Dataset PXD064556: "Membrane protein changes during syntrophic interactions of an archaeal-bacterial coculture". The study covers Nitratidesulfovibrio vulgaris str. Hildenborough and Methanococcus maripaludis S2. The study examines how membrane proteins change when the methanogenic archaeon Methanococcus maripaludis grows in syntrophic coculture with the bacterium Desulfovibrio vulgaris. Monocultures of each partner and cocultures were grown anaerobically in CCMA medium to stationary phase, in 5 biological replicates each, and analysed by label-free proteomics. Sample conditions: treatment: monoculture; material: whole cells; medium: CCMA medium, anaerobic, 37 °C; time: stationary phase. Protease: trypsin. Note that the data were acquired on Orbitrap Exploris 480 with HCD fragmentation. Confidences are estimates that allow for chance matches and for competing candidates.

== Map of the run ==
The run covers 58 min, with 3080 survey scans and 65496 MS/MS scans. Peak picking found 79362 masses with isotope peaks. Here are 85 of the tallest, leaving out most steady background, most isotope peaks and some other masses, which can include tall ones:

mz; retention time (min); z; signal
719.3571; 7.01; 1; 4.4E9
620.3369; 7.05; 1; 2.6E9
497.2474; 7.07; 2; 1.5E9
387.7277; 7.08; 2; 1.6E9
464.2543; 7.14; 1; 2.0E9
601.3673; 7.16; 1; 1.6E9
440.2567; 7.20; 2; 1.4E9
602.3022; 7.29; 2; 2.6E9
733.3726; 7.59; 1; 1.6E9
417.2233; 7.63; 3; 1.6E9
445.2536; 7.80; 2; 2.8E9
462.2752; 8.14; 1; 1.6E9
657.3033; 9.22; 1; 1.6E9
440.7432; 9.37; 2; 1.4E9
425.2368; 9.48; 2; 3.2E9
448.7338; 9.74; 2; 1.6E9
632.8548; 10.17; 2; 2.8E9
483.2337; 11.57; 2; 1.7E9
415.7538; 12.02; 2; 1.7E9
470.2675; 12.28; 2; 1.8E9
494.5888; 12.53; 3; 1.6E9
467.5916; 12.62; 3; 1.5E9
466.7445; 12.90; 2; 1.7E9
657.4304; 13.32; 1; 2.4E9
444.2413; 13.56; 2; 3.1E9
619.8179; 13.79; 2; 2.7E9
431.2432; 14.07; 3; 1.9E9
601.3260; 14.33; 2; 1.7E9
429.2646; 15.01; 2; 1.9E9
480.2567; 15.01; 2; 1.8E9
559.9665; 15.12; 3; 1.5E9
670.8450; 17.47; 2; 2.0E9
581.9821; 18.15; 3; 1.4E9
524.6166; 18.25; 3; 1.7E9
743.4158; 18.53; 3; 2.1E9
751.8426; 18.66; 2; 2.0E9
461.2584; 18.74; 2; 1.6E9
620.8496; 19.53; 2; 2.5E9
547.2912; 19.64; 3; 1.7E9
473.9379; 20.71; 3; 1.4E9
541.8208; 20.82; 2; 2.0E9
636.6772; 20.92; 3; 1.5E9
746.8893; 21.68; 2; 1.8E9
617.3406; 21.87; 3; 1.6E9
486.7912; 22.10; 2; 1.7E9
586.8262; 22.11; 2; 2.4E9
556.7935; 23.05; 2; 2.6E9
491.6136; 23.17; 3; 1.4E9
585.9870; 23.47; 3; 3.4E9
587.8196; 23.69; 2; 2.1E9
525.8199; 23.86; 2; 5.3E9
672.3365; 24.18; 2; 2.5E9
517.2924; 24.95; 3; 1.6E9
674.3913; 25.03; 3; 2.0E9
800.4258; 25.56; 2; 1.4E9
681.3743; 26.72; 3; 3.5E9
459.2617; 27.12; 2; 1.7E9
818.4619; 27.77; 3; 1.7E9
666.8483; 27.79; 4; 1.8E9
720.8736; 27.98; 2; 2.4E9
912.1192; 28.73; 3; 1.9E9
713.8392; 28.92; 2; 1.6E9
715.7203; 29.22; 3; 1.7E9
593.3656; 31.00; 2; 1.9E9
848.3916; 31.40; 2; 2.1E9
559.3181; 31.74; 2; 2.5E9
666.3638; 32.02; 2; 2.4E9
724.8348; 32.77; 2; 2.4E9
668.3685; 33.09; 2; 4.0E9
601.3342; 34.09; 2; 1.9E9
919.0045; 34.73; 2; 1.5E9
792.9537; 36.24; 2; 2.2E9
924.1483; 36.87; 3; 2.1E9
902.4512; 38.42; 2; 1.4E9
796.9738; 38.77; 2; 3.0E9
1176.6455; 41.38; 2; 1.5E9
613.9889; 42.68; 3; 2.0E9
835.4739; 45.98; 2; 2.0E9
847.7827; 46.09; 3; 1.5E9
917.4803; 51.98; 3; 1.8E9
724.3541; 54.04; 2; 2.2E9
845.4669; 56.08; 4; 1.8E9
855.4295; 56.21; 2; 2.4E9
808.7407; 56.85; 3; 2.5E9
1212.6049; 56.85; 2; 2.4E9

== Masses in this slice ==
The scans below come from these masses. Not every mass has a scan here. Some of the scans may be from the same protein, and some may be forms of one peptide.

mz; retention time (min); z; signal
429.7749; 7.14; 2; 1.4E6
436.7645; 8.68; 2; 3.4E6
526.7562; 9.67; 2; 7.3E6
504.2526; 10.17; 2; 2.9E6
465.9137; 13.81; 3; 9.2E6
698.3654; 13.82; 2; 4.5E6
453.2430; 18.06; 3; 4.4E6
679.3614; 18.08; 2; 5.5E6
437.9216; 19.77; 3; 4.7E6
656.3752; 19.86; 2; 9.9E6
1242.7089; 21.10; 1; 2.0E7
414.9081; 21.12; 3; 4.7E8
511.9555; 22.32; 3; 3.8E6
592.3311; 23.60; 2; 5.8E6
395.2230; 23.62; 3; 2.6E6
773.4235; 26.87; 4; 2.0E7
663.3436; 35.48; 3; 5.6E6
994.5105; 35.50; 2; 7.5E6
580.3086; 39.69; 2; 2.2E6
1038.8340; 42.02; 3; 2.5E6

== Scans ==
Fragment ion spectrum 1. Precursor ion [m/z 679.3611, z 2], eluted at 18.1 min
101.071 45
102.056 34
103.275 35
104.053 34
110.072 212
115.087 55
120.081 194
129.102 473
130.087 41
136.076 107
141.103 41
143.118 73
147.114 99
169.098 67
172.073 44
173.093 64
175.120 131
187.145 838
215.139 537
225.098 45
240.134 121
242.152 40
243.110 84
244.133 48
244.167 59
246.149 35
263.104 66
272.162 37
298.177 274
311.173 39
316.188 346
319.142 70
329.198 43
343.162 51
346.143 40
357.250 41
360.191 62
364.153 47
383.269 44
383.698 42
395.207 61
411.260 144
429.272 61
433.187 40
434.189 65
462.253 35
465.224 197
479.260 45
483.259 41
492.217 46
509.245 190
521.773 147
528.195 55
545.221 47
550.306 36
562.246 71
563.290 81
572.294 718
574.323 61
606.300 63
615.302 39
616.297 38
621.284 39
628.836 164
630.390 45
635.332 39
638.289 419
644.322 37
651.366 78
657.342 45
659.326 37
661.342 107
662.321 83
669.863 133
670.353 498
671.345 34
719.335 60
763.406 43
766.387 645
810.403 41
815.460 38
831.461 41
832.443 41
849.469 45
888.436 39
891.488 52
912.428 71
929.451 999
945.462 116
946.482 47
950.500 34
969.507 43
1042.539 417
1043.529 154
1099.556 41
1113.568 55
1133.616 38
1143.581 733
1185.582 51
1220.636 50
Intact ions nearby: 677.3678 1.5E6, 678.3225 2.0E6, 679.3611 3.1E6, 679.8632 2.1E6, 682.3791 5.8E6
Candidate: TLTLYKENGYR (prob. 0.99)
Fragment annotation: 102.056 immonium E, 136.076 immonium Y, 172.073 internal-NG, 175.120 y1, 187.145 a2, 215.139 b2, 298.177 b3-18, 316.188 b3, 383.698 y6^2, 395.207 y3, 411.260 b4-18, 429.272 b4, 465.224 y7^2, 492.217 y4-17, 509.245 y4, 521.773 y8^2, 563.290 y9-18^2, 572.294 y9^2, 574.323 b5-18, 628.836 y10^2, 638.289 y5, 670.353 prec-18^2, 766.387 y6, 831.461 b7-18, 832.443 b7-17, 849.469 b7, 912.428 y7-17, 929.451 y7, 946.482 b8-17, 1042.539 y8, 1143.581 y9

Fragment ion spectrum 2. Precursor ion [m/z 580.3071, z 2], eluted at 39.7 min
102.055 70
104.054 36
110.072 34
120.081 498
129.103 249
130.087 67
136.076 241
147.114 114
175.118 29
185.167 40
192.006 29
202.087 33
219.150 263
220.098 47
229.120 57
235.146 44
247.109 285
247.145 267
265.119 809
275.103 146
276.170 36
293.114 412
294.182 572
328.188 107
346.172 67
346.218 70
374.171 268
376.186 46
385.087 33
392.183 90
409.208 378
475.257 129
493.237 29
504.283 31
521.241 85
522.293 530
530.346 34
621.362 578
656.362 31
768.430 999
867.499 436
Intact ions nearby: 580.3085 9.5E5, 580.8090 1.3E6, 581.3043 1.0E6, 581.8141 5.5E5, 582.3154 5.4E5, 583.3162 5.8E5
Candidate: EYVFVIDFK (prob. 0.99)
Fragment annotation: 102.055 a1, 120.081 immonium F, 129.103 y1-18, 130.087 y1-17, 136.076 immonium Y, 147.114 y1, 219.150 internal-VF-28, 229.120 internal-ID, 247.145 internal-VF, 265.119 a2, 275.103 b2-18, 276.170 y2-18, 293.114 b2, 294.182 y2, 328.188 internal-VID, 374.171 b3-18, 376.186 internal-IDF, 392.183 b3, 409.208 y3, 475.257 internal-FVID, 504.283 y4-18, 521.241 b4-18, 522.293 y4, 621.362 y5, 768.430 y6, 867.499 y7

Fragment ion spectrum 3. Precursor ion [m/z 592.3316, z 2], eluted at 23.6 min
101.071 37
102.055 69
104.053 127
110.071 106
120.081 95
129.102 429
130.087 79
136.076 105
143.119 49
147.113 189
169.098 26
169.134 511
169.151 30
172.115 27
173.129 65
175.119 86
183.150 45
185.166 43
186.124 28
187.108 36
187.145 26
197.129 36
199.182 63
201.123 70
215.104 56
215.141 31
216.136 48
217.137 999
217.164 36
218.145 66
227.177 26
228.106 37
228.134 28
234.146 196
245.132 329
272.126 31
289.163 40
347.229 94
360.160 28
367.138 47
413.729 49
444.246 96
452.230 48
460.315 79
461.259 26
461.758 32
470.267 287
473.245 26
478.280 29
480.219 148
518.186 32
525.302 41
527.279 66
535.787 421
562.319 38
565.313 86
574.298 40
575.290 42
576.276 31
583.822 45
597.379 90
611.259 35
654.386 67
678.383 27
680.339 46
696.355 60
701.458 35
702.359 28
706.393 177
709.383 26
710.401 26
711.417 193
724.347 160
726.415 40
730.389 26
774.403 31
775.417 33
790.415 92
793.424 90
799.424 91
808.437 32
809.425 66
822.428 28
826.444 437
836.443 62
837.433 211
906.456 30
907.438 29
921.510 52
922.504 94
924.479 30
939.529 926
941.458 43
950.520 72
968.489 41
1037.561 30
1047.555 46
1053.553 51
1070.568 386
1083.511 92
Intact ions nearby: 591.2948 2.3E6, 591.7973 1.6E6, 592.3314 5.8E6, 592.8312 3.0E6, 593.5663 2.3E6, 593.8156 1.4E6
Candidate: IMLDNHLLSK (prob. 0.99)
Fragment annotation: 104.053 immonium M, 110.071 immonium H, 129.102 y1-18, 130.087 y1-17, 147.113 y1, 173.129 internal-LS-28, 199.182 internal-LL-28, 201.123 internal-LS, 216.136 y2-18, 217.137 a2, 227.177 internal-LL, 234.146 y2, 245.132 b2, 347.229 y3, 360.160 internal-MLD, 367.138 internal-DNH, 413.729 y7^2, 460.315 y4, 461.259 y8-18^2, 461.758 y8-17^2, 470.267 y8^2, 473.245 b4, 478.280 internal-NHLL, 480.219 internal-LDNH, 527.279 y9-17^2, 535.787 y9^2, 583.822 prec-17^2, 597.379 y5, 696.355 a6, 711.417 y6, 724.347 b6, 808.437 y7-18, 809.425 y7-17, 826.444 y7, 837.433 b7, 921.510 y8-18, 922.504 y8-17, 939.529 y8, 950.520 b8, 1037.561 b9, 1053.553 y9-17, 1070.568 y9

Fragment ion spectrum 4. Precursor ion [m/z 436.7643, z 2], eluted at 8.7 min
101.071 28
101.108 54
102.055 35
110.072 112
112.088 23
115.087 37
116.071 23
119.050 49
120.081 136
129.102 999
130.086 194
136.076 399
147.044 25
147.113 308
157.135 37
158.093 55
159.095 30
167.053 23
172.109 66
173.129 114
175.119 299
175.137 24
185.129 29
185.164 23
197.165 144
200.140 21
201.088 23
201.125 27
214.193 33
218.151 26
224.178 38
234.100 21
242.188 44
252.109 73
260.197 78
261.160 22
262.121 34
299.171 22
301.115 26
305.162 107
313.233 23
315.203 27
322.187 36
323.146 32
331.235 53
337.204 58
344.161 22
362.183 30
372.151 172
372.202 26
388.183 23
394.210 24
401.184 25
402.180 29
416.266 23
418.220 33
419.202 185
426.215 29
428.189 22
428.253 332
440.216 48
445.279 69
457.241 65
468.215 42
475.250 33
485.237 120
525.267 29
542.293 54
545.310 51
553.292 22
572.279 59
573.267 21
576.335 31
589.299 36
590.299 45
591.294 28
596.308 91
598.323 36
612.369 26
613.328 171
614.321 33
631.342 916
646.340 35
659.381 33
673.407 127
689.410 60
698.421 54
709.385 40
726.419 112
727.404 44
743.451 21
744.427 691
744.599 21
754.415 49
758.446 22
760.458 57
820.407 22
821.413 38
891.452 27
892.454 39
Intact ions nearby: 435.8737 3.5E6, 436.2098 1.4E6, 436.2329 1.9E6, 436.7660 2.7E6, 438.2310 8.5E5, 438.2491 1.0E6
Candidate: KIGENALK (prob. 0.99)
Fragment annotation: 101.108 a1, 102.055 immonium E, 129.102 y1-18, 130.086 y1-17, 147.113 y1, 214.193 a2, 224.178 b2-18, 242.188 b2, 260.197 y2, 299.171 internal-NAL, 301.115 internal-GEN, 331.235 y3, 372.151 internal-GENA, 428.253 b4, 445.279 y4, 525.267 b5-17, 542.293 b5, 596.308 b6-17, 613.328 b6, 614.321 y6-17, 631.342 y6, 698.421 a7, 709.385 b7-17, 726.419 b7, 727.404 y7-17, 744.427 y7

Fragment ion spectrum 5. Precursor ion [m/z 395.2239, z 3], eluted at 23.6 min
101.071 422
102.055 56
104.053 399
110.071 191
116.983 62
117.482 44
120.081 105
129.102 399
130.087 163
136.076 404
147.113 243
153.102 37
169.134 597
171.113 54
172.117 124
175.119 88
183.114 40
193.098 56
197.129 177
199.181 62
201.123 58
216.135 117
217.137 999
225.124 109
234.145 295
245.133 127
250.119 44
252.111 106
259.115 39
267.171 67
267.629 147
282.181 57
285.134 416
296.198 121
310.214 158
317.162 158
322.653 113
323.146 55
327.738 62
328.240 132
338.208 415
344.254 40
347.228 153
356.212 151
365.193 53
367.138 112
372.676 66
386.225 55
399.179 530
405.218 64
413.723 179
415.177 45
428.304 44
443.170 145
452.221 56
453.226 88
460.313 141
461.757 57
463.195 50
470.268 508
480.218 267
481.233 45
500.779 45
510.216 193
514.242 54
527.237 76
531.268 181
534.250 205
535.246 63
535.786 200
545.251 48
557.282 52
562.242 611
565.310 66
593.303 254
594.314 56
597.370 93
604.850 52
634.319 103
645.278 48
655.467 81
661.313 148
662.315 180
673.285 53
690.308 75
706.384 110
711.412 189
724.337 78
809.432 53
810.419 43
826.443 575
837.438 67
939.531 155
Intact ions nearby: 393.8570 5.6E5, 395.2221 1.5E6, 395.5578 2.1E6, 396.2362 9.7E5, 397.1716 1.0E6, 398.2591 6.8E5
The same neutral mass as scan 3, at another charge and at about the same time. Recurring here: that scan's y4, y5, y6, y7, y7^2, y8, y8^2 and y9^2.
Candidate: IMLDNHLLSK (prob. 0.99)
Fragment annotation: 104.053 immonium M, 110.071 immonium H, 129.102 y1-18, 130.087 y1-17, 147.113 y1, 216.135 y2-18, 217.137 a2, 234.145 y2, 245.133 b2, 347.228 y3, 356.212 y6^2, 365.193 internal-NHL, 367.138 internal-DNH, 405.218 y7-17^2, 413.723 y7^2, 460.313 y4, 461.757 y8-17^2, 470.268 y8^2, 480.218 internal-LDNH, 535.786 y9^2, 597.370 y5, 711.412 y6, 724.337 b6, 809.432 a7, 826.443 y7, 837.438 b7, 939.531 y8

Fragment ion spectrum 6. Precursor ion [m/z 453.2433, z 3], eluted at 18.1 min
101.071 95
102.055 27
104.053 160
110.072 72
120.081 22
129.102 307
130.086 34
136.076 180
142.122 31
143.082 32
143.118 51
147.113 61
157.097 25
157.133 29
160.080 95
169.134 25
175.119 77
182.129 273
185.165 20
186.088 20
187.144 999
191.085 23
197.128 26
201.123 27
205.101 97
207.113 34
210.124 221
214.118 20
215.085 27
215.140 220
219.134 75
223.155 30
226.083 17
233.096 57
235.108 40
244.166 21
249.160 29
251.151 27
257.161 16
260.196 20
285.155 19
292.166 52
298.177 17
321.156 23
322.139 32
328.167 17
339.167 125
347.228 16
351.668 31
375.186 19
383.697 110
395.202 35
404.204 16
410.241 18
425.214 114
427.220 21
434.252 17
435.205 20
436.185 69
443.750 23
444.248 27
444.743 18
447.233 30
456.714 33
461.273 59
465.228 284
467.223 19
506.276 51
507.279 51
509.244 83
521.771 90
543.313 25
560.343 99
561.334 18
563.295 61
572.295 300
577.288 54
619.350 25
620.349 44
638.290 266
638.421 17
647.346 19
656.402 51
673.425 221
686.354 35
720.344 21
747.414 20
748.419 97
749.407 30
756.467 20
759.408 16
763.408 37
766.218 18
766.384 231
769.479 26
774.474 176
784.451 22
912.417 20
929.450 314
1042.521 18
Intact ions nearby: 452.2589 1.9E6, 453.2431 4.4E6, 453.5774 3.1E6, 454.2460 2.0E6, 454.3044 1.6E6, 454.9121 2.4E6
Same neutral mass as scan 1, in a different charge state and at about the same time. Recurring here: scan 1's y4, y5, y6, y6^2, y7, y7^2, y8^2 and y9^2.
Candidate: TLTLYKENGYR (prob. 0.99)
Fragment annotation: 102.055 immonium E, 136.076 immonium Y, 175.119 y1, 187.144 a2, 197.128 b2-18, 215.140 b2, 292.166 internal-YK, 298.177 b3-18, 321.156 y2-17, 375.186 y6-17^2, 383.697 y6^2, 395.202 y3, 456.714 y7-17^2, 465.228 y7^2, 509.244 y4, 521.771 y8^2, 572.295 y9^2, 638.290 y5, 766.384 y6, 912.417 y7-17, 929.450 y7

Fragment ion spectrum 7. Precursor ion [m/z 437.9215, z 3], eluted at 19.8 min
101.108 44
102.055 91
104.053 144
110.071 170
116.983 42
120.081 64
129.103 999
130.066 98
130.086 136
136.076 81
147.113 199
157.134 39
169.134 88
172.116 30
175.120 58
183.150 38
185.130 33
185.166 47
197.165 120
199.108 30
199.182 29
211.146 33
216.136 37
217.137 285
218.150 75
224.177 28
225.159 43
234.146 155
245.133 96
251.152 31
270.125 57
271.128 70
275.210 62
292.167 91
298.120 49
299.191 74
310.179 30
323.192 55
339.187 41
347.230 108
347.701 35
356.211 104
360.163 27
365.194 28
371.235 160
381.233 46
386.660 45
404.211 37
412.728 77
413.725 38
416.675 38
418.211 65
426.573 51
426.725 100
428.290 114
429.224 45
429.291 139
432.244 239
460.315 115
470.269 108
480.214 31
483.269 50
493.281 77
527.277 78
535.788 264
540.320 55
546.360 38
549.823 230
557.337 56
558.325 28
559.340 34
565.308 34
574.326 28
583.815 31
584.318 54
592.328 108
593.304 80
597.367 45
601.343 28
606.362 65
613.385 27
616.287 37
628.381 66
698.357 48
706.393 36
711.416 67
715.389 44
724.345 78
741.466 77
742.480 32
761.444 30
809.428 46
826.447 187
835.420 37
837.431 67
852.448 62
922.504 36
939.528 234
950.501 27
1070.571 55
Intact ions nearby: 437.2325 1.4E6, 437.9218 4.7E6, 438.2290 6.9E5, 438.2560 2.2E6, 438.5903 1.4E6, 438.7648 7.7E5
Compared with scan 5, the neutral mass is about 128.09 Da heavier. The peaks in common include that scan's y5, y6, y6^2, y7, y7^2, y8, y8^2 and y9^2. Shifted by that mass: that scan's b6 to 852.448 (b7 here).
Candidate: KIMLDNHLLSK (prob. 0.99)
Fragment annotation: 101.108 a1, 104.053 immonium M, 110.071 immonium H, 129.103 y1-18, 130.086 y1-17, 147.113 y1, 216.136 y2-18, 217.137 internal-IM-28, 224.177 b2-18, 225.159 b2-17, 234.146 y2, 245.133 internal-IM, 251.152 internal-HL, 292.167 b5-18^2, 299.191 y5^2, 347.230 y3, 347.701 y6-17^2, 356.211 y6^2, 360.163 internal-MLD, 365.194 internal-NHL, 413.725 y7^2, 418.211 b7-17^2, 426.725 b7^2, 432.244 prec-17^3, 460.315 y4, 470.269 y8^2, 483.269 b8^2, 527.277 y9-17^2, 535.788 y9^2, 574.326 b10-18^2, 583.815 y10-17^2, 584.318 b5-17, 592.328 y10^2, 597.367 y5, 601.343 b5, 698.357 b6-17, 711.416 y6, 715.389 b6, 809.428 y7-17, 826.447 y7, 835.420 b7-17, 852.448 b7, 922.504 y8-17, 939.528 y8, 1070.571 y9

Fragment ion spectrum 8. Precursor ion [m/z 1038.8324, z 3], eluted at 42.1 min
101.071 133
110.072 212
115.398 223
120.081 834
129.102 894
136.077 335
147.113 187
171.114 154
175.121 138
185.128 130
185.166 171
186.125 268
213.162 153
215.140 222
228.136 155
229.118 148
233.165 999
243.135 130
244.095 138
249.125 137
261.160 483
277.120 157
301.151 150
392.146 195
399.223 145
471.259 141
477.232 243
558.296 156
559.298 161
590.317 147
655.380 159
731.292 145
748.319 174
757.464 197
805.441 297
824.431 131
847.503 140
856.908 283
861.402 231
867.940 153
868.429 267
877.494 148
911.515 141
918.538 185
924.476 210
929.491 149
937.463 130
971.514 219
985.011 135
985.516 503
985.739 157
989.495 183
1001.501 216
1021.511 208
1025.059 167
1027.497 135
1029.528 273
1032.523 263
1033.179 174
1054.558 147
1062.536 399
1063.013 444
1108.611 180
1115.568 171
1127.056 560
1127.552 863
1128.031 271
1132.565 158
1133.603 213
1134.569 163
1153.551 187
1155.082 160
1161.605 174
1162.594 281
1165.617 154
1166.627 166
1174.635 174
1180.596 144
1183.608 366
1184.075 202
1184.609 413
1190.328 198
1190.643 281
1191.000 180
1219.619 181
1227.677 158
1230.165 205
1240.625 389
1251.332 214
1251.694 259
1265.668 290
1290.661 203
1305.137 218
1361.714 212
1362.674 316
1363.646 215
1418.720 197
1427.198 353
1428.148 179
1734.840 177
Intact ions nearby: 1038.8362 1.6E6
Candidate: IFEDENIEFEISELDENEISKINSEK with an M+1 precursor (prob. 0.99)
Fragment annotation: 120.081 immonium F, 129.102 y1-18, 147.113 y1, 233.165 a2, 261.160 b2, 392.146 internal-FED, 477.232 y4, 590.317 y5, 731.292 b6-17, 748.319 b6, 805.441 y7, 861.402 b7, 867.940 y15^2, 918.538 y8, 924.476 y16^2, 1062.536 y18^2, 1127.056 y19^2, 1127.552 y19^2 13C, 1161.605 y10, 1183.608 y20^2, 1240.625 y21^2, 1290.661 y11, 1305.137 y22^2, 1362.674 y23^2, 1427.198 y24^2, 1734.840 y15

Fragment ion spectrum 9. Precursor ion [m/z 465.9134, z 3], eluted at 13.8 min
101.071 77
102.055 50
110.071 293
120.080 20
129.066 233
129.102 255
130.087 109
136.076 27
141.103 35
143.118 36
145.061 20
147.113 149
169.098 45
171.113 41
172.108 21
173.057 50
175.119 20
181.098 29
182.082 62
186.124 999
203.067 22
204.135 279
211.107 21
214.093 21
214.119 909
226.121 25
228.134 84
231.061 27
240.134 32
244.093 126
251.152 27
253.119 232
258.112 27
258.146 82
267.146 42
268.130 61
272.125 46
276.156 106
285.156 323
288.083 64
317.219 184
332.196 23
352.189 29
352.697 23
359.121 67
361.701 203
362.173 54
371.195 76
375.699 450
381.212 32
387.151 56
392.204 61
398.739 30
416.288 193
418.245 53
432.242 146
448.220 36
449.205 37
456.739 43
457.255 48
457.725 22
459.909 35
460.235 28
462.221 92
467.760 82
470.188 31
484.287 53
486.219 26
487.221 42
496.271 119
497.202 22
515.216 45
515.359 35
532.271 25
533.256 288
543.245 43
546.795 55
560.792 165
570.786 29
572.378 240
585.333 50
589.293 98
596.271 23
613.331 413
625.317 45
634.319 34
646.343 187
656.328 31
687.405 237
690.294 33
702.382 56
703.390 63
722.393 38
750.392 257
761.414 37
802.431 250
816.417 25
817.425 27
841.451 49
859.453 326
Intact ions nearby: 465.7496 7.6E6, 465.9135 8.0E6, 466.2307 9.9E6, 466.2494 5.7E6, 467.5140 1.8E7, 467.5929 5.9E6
Candidate: VRDLEHLAGEEK (prob. 0.99)
Fragment annotation: 102.055 immonium E, 110.071 immonium H, 120.080 b2-17^2, 129.102 y1-18, 130.087 y1-17, 147.113 y1, 258.146 y2-18, 276.156 y2, 371.195 internal-LAGE, 375.699 b6^2, 387.151 internal-AGEE, 392.204 y7^2, 432.242 b7^2, 459.909 prec-18^3, 460.235 prec-17^3, 462.221 y4, 467.760 b8^2, 484.287 b4, 496.271 b9^2, 533.256 y5, 560.792 b10^2, 570.786 y10^2, 585.333 a5, 613.331 b5, 625.317 b11^2, 646.343 y6, 722.393 a6, 750.392 b6
Apparently also in the isolation window: AGDDGVVIGK (2+), giving 129.066 b2, 204.135 y2, 244.093 b3, 317.219 y3, 359.121 b4, 416.288 y4, 515.359 y5, 572.378 y6, 687.405 y7, 802.431 y8, 859.453 y9

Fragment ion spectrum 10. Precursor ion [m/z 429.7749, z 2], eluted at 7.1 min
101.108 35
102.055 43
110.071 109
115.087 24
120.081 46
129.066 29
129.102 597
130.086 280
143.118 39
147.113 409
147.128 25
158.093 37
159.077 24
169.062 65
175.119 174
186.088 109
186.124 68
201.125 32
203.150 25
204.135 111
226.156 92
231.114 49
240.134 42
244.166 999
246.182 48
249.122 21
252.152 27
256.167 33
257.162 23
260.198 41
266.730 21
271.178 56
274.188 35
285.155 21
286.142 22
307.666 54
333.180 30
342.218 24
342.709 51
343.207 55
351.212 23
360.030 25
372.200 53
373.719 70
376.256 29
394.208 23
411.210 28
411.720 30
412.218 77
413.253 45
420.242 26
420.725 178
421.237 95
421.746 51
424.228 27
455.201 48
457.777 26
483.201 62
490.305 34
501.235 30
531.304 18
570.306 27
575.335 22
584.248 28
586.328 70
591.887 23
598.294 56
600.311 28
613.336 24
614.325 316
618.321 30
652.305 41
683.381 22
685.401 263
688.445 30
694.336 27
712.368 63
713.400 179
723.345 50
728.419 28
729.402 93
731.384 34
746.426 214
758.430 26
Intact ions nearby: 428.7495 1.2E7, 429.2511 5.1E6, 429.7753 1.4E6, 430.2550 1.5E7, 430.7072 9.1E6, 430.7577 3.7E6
Candidate: unknown

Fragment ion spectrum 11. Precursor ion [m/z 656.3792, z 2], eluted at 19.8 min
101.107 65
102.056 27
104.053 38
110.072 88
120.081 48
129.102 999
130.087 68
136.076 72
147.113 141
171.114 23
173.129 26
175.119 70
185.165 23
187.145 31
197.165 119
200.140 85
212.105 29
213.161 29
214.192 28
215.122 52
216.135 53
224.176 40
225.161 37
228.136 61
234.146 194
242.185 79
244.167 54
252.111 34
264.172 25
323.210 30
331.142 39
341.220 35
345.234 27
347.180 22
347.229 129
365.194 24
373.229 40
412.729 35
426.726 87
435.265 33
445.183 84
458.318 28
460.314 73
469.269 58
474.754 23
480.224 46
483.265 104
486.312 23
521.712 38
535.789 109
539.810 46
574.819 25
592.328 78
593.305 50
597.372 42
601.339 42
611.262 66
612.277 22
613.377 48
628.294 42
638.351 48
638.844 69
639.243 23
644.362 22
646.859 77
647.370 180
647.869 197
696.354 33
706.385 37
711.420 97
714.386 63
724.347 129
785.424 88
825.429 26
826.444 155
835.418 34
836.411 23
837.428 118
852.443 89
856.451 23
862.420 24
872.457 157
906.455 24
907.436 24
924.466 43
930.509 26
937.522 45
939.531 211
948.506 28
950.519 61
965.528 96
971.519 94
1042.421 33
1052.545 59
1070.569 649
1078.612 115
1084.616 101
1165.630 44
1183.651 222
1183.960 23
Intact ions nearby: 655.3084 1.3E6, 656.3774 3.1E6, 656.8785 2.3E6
Same neutral mass as scan 7, in a different charge state and at about the same time. Shared peaks include that scan's y4, y5, y6, y7, y8, y9, y9^2 and y10^2.
Candidate: KIMLDNHLLSK (prob. 0.99)
Fragment annotation: 101.107 a1, 104.053 immonium M, 110.072 immonium H, 129.102 y1-18, 130.087 y1-17, 147.113 y1, 214.192 a2, 216.135 y2-18, 224.176 b2-18, 225.161 b2-17, 234.146 y2, 242.185 b2, 252.111 internal-NH, 345.234 a3, 347.229 y3, 365.194 internal-NHL, 373.229 b3, 426.726 b7^2, 458.318 a4, 460.314 y4, 474.754 b8-17^2, 480.224 internal-LDNH, 483.265 b8^2, 486.312 b4, 535.789 y9^2, 539.810 b9^2, 592.328 y10^2, 597.372 y5, 601.339 b5, 647.370 prec-18^2, 647.869 prec-17^2, 711.420 y6, 826.444 y7, 835.418 b7-17, 852.443 b7, 939.531 y8, 948.506 b8-17, 965.528 b8, 1070.569 y9, 1078.612 b9, 1183.651 y10

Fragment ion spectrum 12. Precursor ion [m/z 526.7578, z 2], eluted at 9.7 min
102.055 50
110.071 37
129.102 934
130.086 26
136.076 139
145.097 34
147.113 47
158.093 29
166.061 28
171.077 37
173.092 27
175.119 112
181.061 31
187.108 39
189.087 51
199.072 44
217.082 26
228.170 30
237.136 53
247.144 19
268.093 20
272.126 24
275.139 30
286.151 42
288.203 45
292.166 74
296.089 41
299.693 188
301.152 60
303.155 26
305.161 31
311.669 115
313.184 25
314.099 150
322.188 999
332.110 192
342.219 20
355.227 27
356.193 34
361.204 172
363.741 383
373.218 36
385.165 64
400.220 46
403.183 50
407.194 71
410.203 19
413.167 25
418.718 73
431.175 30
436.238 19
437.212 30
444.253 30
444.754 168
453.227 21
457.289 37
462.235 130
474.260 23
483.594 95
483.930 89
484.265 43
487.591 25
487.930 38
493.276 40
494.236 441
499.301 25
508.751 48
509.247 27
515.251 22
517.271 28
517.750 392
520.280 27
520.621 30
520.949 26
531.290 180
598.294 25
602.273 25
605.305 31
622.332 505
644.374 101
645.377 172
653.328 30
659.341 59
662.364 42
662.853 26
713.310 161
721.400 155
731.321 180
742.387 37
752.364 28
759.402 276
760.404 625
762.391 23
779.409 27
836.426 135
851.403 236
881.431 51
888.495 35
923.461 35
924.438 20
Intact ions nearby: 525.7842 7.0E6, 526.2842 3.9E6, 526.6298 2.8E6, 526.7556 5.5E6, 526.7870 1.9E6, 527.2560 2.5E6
Candidate: ESDVKGDFR (prob. 0.99)
Fragment annotation: 102.055 a1, 158.093 y1-17, 175.119 y1, 189.087 a2, 199.072 b2-18, 217.082 b2, 228.170 internal-VK, 301.152 internal-KGD, 303.155 y5-17^2, 305.161 y2-17, 311.669 y5^2, 314.099 b3-18, 322.188 y2, 332.110 b3, 361.204 y6^2, 400.220 internal-DVKG, 403.183 a4, 410.203 y7-17^2, 413.167 b4-18, 418.718 y7^2, 431.175 b4, 437.212 y3, 453.227 y8-18^2, 462.235 y8^2, 494.236 y4, 517.750 prec-18^2, 605.305 y5-17, 622.332 y5, 713.310 b7-18, 721.400 y6, 731.321 b7, 836.426 y7, 923.461 y8
Apparently also in the isolation window: YKDIGTPTR (2+), giving 292.166 b2, 373.218 y3, 407.194 b3, 520.280 b4, 531.290 y5, 644.374 y6, 759.402 y7

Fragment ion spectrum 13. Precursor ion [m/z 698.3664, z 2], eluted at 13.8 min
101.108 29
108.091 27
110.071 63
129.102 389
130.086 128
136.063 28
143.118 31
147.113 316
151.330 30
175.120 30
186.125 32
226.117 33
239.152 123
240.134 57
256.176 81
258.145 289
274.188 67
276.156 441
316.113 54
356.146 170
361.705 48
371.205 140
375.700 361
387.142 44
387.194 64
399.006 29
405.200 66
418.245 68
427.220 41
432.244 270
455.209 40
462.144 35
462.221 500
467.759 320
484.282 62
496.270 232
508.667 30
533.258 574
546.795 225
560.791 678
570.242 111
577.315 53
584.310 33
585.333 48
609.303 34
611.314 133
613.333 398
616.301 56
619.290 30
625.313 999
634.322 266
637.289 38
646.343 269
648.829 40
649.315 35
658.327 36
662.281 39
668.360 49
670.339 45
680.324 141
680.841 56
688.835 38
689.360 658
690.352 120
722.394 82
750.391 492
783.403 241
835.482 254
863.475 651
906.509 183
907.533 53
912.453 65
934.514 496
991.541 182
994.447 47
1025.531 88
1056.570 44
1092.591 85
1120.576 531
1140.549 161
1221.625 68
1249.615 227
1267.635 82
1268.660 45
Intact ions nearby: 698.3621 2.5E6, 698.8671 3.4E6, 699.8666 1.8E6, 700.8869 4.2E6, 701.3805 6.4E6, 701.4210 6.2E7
The same neutral mass as scan 9, at another charge and at about the same time. Recurring here: that scan's b9^2, b10^2, b11^2, y1, y2, y4, y5 and y6.
Candidate: VRDLEHLAGEEK (prob. 0.99)
Fragment annotation: 101.108 immonium K, 110.071 immonium H, 129.102 y1-18, 130.086 y1-17, 147.113 y1, 239.152 b2-17, 256.176 b2, 258.145 y2-18, 276.156 y2, 316.113 internal-GEE, 371.205 b3, 375.700 b6^2, 387.194 y3-18, 405.200 y3, 432.244 b7^2, 462.221 y4, 467.759 b8^2, 484.282 b4, 496.270 b9^2, 533.258 y5, 560.791 b10^2, 585.333 a5, 613.333 b5, 616.301 b11-18^2, 625.313 b11^2, 646.343 y6, 648.829 y11^2, 689.360 prec-18^2, 722.394 a6, 750.391 b6, 783.403 y7, 835.482 a7, 863.475 b7, 912.453 y8, 934.514 b8, 991.541 b9, 1025.531 y9, 1120.576 b10, 1140.549 y10, 1221.625 a11, 1249.615 b11

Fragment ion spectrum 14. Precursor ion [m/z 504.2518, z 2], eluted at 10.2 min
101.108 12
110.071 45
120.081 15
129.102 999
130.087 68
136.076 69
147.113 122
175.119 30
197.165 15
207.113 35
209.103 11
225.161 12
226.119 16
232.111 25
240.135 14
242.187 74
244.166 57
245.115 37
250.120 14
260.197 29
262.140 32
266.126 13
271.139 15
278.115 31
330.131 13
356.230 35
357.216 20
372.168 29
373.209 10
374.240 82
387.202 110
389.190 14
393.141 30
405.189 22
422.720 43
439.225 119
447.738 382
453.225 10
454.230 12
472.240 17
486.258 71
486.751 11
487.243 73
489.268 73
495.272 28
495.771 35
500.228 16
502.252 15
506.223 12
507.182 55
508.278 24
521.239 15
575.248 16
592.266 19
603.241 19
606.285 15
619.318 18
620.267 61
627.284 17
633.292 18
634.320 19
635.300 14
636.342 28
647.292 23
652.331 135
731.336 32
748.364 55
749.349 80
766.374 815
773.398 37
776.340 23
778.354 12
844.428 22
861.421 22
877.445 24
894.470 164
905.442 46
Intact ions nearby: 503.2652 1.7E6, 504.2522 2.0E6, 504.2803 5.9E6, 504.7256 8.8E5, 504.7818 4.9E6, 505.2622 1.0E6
Candidate: YAHQFVDK (prob. 0.99)
Fragment annotation: 101.108 immonium K, 110.071 immonium H, 120.081 immonium F, 129.102 y1-18, 130.087 y1-17, 136.076 immonium Y, 147.113 y1, 207.113 a2, 245.115 y2-17, 262.140 y2, 372.168 b3, 387.202 y6^2, 422.720 y7^2, 500.228 b4, 508.278 y4, 636.342 y5, 647.292 b5, 773.398 y6, 844.428 y7

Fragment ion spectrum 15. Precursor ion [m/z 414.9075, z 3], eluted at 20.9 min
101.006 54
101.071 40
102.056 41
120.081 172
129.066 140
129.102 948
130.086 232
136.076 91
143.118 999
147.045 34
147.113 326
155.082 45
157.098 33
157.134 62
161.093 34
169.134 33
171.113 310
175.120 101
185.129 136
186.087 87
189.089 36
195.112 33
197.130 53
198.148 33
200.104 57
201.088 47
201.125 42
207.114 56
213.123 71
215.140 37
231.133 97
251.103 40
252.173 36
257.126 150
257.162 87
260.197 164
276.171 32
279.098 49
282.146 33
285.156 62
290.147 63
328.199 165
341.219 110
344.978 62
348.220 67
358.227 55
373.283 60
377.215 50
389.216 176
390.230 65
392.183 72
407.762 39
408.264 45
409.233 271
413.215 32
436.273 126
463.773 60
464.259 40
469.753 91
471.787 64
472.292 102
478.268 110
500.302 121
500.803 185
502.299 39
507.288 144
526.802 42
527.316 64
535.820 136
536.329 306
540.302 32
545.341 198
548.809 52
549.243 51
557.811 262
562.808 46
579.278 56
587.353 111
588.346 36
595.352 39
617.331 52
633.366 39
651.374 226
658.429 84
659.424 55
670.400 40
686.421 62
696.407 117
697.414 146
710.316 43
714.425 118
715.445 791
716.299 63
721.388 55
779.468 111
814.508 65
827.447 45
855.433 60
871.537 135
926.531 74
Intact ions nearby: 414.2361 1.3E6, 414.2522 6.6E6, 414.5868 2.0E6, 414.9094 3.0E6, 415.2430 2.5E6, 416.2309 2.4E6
Candidate: KTSFKDYLLK (prob. 0.99)
Fragment annotation: 120.081 immonium F, 129.102 y1-18, 130.086 y1-17, 136.076 immonium Y, 147.113 y1, 213.123 b2-17, 260.197 y2, 373.283 y3, 392.183 internal-DYL, 409.233 prec-17^3, 463.773 y7^2, 464.259 b4, 507.288 y8^2, 540.302 b9-17^2, 548.809 b9^2, 557.811 y9^2, 633.366 y5-18, 651.374 y5, 779.468 y6, 926.531 y7

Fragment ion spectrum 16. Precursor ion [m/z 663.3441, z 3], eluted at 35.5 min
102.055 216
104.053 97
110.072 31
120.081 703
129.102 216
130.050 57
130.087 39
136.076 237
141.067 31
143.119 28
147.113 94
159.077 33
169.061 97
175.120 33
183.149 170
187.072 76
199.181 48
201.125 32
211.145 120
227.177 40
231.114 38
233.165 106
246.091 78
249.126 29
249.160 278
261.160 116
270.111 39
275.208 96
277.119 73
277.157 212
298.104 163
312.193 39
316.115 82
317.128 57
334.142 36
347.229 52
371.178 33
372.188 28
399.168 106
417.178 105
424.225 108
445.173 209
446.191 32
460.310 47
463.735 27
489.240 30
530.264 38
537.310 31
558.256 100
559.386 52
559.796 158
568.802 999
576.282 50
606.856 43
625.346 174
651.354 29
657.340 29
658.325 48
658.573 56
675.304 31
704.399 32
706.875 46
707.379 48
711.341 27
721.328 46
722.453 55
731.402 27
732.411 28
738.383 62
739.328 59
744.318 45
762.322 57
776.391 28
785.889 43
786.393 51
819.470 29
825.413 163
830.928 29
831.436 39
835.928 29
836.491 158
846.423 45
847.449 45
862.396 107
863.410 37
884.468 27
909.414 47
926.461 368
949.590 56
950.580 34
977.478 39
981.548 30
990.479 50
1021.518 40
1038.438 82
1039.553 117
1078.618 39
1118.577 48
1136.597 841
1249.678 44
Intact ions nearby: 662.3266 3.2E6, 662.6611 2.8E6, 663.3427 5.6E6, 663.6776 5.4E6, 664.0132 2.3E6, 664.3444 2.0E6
Candidate: EGEFLYIPLTSSNFDKK (prob. 0.99)
Fragment annotation: 102.055 a1, 120.081 immonium F, 129.102 y1-18, 130.087 y1-17, 136.076 immonium Y, 147.113 y1, 159.077 a2, 169.061 b2-18, 183.149 internal-IP-28, 187.072 b2, 211.145 internal-IP, 233.165 internal-FL-28, 249.126 internal-EF-28, 249.160 internal-LY-28, 261.160 internal-FL, 275.208 y2, 277.119 internal-EF, 277.157 internal-LY, 298.104 b3-18, 312.193 internal-PLT, 316.115 b3, 334.142 internal-GEF, 424.225 internal-FLY, 445.173 b4-18, 463.735 y8^2, 537.310 y4, 558.256 b5-18, 559.796 y10-18^2, 568.802 y10^2, 625.346 y11^2, 651.354 y5, 657.340 prec-18^3, 706.875 y12^2, 707.379 y12^2 13C, 711.341 a6, 721.328 b6-18, 738.383 y6, 739.328 b6, 825.413 y7, 926.461 y8, 1039.553 y9, 1118.577 y10-18, 1136.597 y10, 1249.678 y11

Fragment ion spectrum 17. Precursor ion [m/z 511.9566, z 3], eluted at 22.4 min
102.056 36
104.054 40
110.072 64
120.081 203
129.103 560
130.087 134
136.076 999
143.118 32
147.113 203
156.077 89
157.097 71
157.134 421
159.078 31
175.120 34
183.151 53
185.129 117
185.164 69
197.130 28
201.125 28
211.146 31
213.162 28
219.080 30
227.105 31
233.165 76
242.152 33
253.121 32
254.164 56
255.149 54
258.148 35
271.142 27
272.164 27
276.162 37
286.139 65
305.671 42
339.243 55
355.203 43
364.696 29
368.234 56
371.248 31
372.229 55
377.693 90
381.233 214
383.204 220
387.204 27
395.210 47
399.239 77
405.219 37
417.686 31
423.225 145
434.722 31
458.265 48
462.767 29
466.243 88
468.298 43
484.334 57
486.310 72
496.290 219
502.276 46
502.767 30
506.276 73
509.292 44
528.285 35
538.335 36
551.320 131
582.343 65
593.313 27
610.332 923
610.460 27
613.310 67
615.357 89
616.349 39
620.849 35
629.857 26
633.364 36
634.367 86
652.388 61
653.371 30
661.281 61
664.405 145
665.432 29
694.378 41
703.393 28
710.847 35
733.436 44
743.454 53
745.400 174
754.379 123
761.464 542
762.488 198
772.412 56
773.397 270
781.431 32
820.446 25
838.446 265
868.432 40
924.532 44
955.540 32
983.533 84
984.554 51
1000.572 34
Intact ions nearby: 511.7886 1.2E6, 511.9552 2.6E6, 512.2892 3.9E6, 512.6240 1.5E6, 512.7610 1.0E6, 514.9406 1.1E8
Candidate: RPEINYPLKFEK (prob. 0.99)
Fragment annotation: 102.056 immonium E, 120.081 immonium F, 129.103 y1-18, 130.087 y1-17, 136.076 immonium Y, 147.113 y1, 183.151 internal-PL-28, 211.146 internal-PL, 227.105 internal-PE, 254.164 b2, 258.148 y2-18, 276.162 y4^2, 305.671 b5^2, 339.243 internal-PLK, 355.203 a3, 372.229 y6-18^2, 381.233 y6^2, 383.204 b3, 387.204 b6^2, 405.219 y3-18, 423.225 y3, 462.767 y7^2, 468.298 a4, 486.310 internal-PLKF, 496.290 b4, 506.276 prec-17^3, 551.320 y4, 593.313 b5-17, 610.332 b5, 615.357 internal-PLKFE, 620.849 b10-18^2, 629.857 b10^2, 664.405 y5, 694.378 b11^2, 743.454 y6-18, 745.400 a6, 761.464 y6, 773.397 b6, 924.532 y7, 955.540 a8, 983.533 b8

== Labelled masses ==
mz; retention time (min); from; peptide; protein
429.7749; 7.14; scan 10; unlabelled; -
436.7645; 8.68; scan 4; KIGENALK; tRNA (guanine(37)-N(1))-methyltransferase (Q6M0E8)
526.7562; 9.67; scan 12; ESDVKGDFR; tRNA (guanine(37)-N(1))-methyltransferase (Q6M0E8)
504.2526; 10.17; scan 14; YAHQFVDK; tRNA (guanine(37)-N(1))-methyltransferase (Q6M0E8)
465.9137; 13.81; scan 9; VRDLEHLAGEEK; tRNA (guanine(37)-N(1))-methyltransferase (Q6M0E8)
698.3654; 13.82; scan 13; VRDLEHLAGEEK; tRNA (guanine(37)-N(1))-methyltransferase (Q6M0E8)
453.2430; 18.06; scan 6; TLTLYKENGYR; tRNA (guanine(37)-N(1))-methyltransferase (Q6M0E8)
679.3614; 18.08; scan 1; TLTLYKENGYR; tRNA (guanine(37)-N(1))-methyltransferase (Q6M0E8)
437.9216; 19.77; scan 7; KIMLDNHLLSK; tRNA (guanine(37)-N(1))-methyltransferase (Q6M0E8)
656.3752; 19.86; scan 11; KIMLDNHLLSK; tRNA (guanine(37)-N(1))-methyltransferase (Q6M0E8)
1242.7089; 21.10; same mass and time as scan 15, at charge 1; KTSFKDYLLK; tRNA (guanine(37)-N(1))-methyltransferase (Q6M0E8)
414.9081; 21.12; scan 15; KTSFKDYLLK; tRNA (guanine(37)-N(1))-methyltransferase (Q6M0E8)
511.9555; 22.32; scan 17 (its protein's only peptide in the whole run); RPEINYPLKFEK; cbiJ (rests on one peptide)
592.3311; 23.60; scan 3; IMLDNHLLSK; tRNA (guanine(37)-N(1))-methyltransferase (Q6M0E8)
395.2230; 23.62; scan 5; IMLDNHLLSK; tRNA (guanine(37)-N(1))-methyltransferase (Q6M0E8)
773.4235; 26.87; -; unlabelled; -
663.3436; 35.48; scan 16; EGEFLYIPLTSSNFDKK; tRNA (guanine(37)-N(1))-methyltransferase (Q6M0E8)
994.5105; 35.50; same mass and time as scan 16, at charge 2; EGEFLYIPLTSSNFDKK; tRNA (guanine(37)-N(1))-methyltransferase (Q6M0E8)
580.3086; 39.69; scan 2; EYVFVIDFK; tRNA (guanine(37)-N(1))-methyltransferase (Q6M0E8)
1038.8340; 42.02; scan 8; IFEDENIEFEISELDENEISKINSEK with an M+1 precursor; tRNA (guanine(37)-N(1))-methyltransferase (Q6M0E8)

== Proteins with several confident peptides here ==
- Scans 1, 2, 3, 4, 5, 6, 7, 8, 9, 11, 12, 13, 14, 15 and 16: 11 peptides of tRNA (guanine(37)-N(1))-methyltransferase (MMP0323, Q6M0E8). These scans cover residues 17-27, 34-86, 123-130, 142-173, 274-281 and 329-337 of its 342 residues.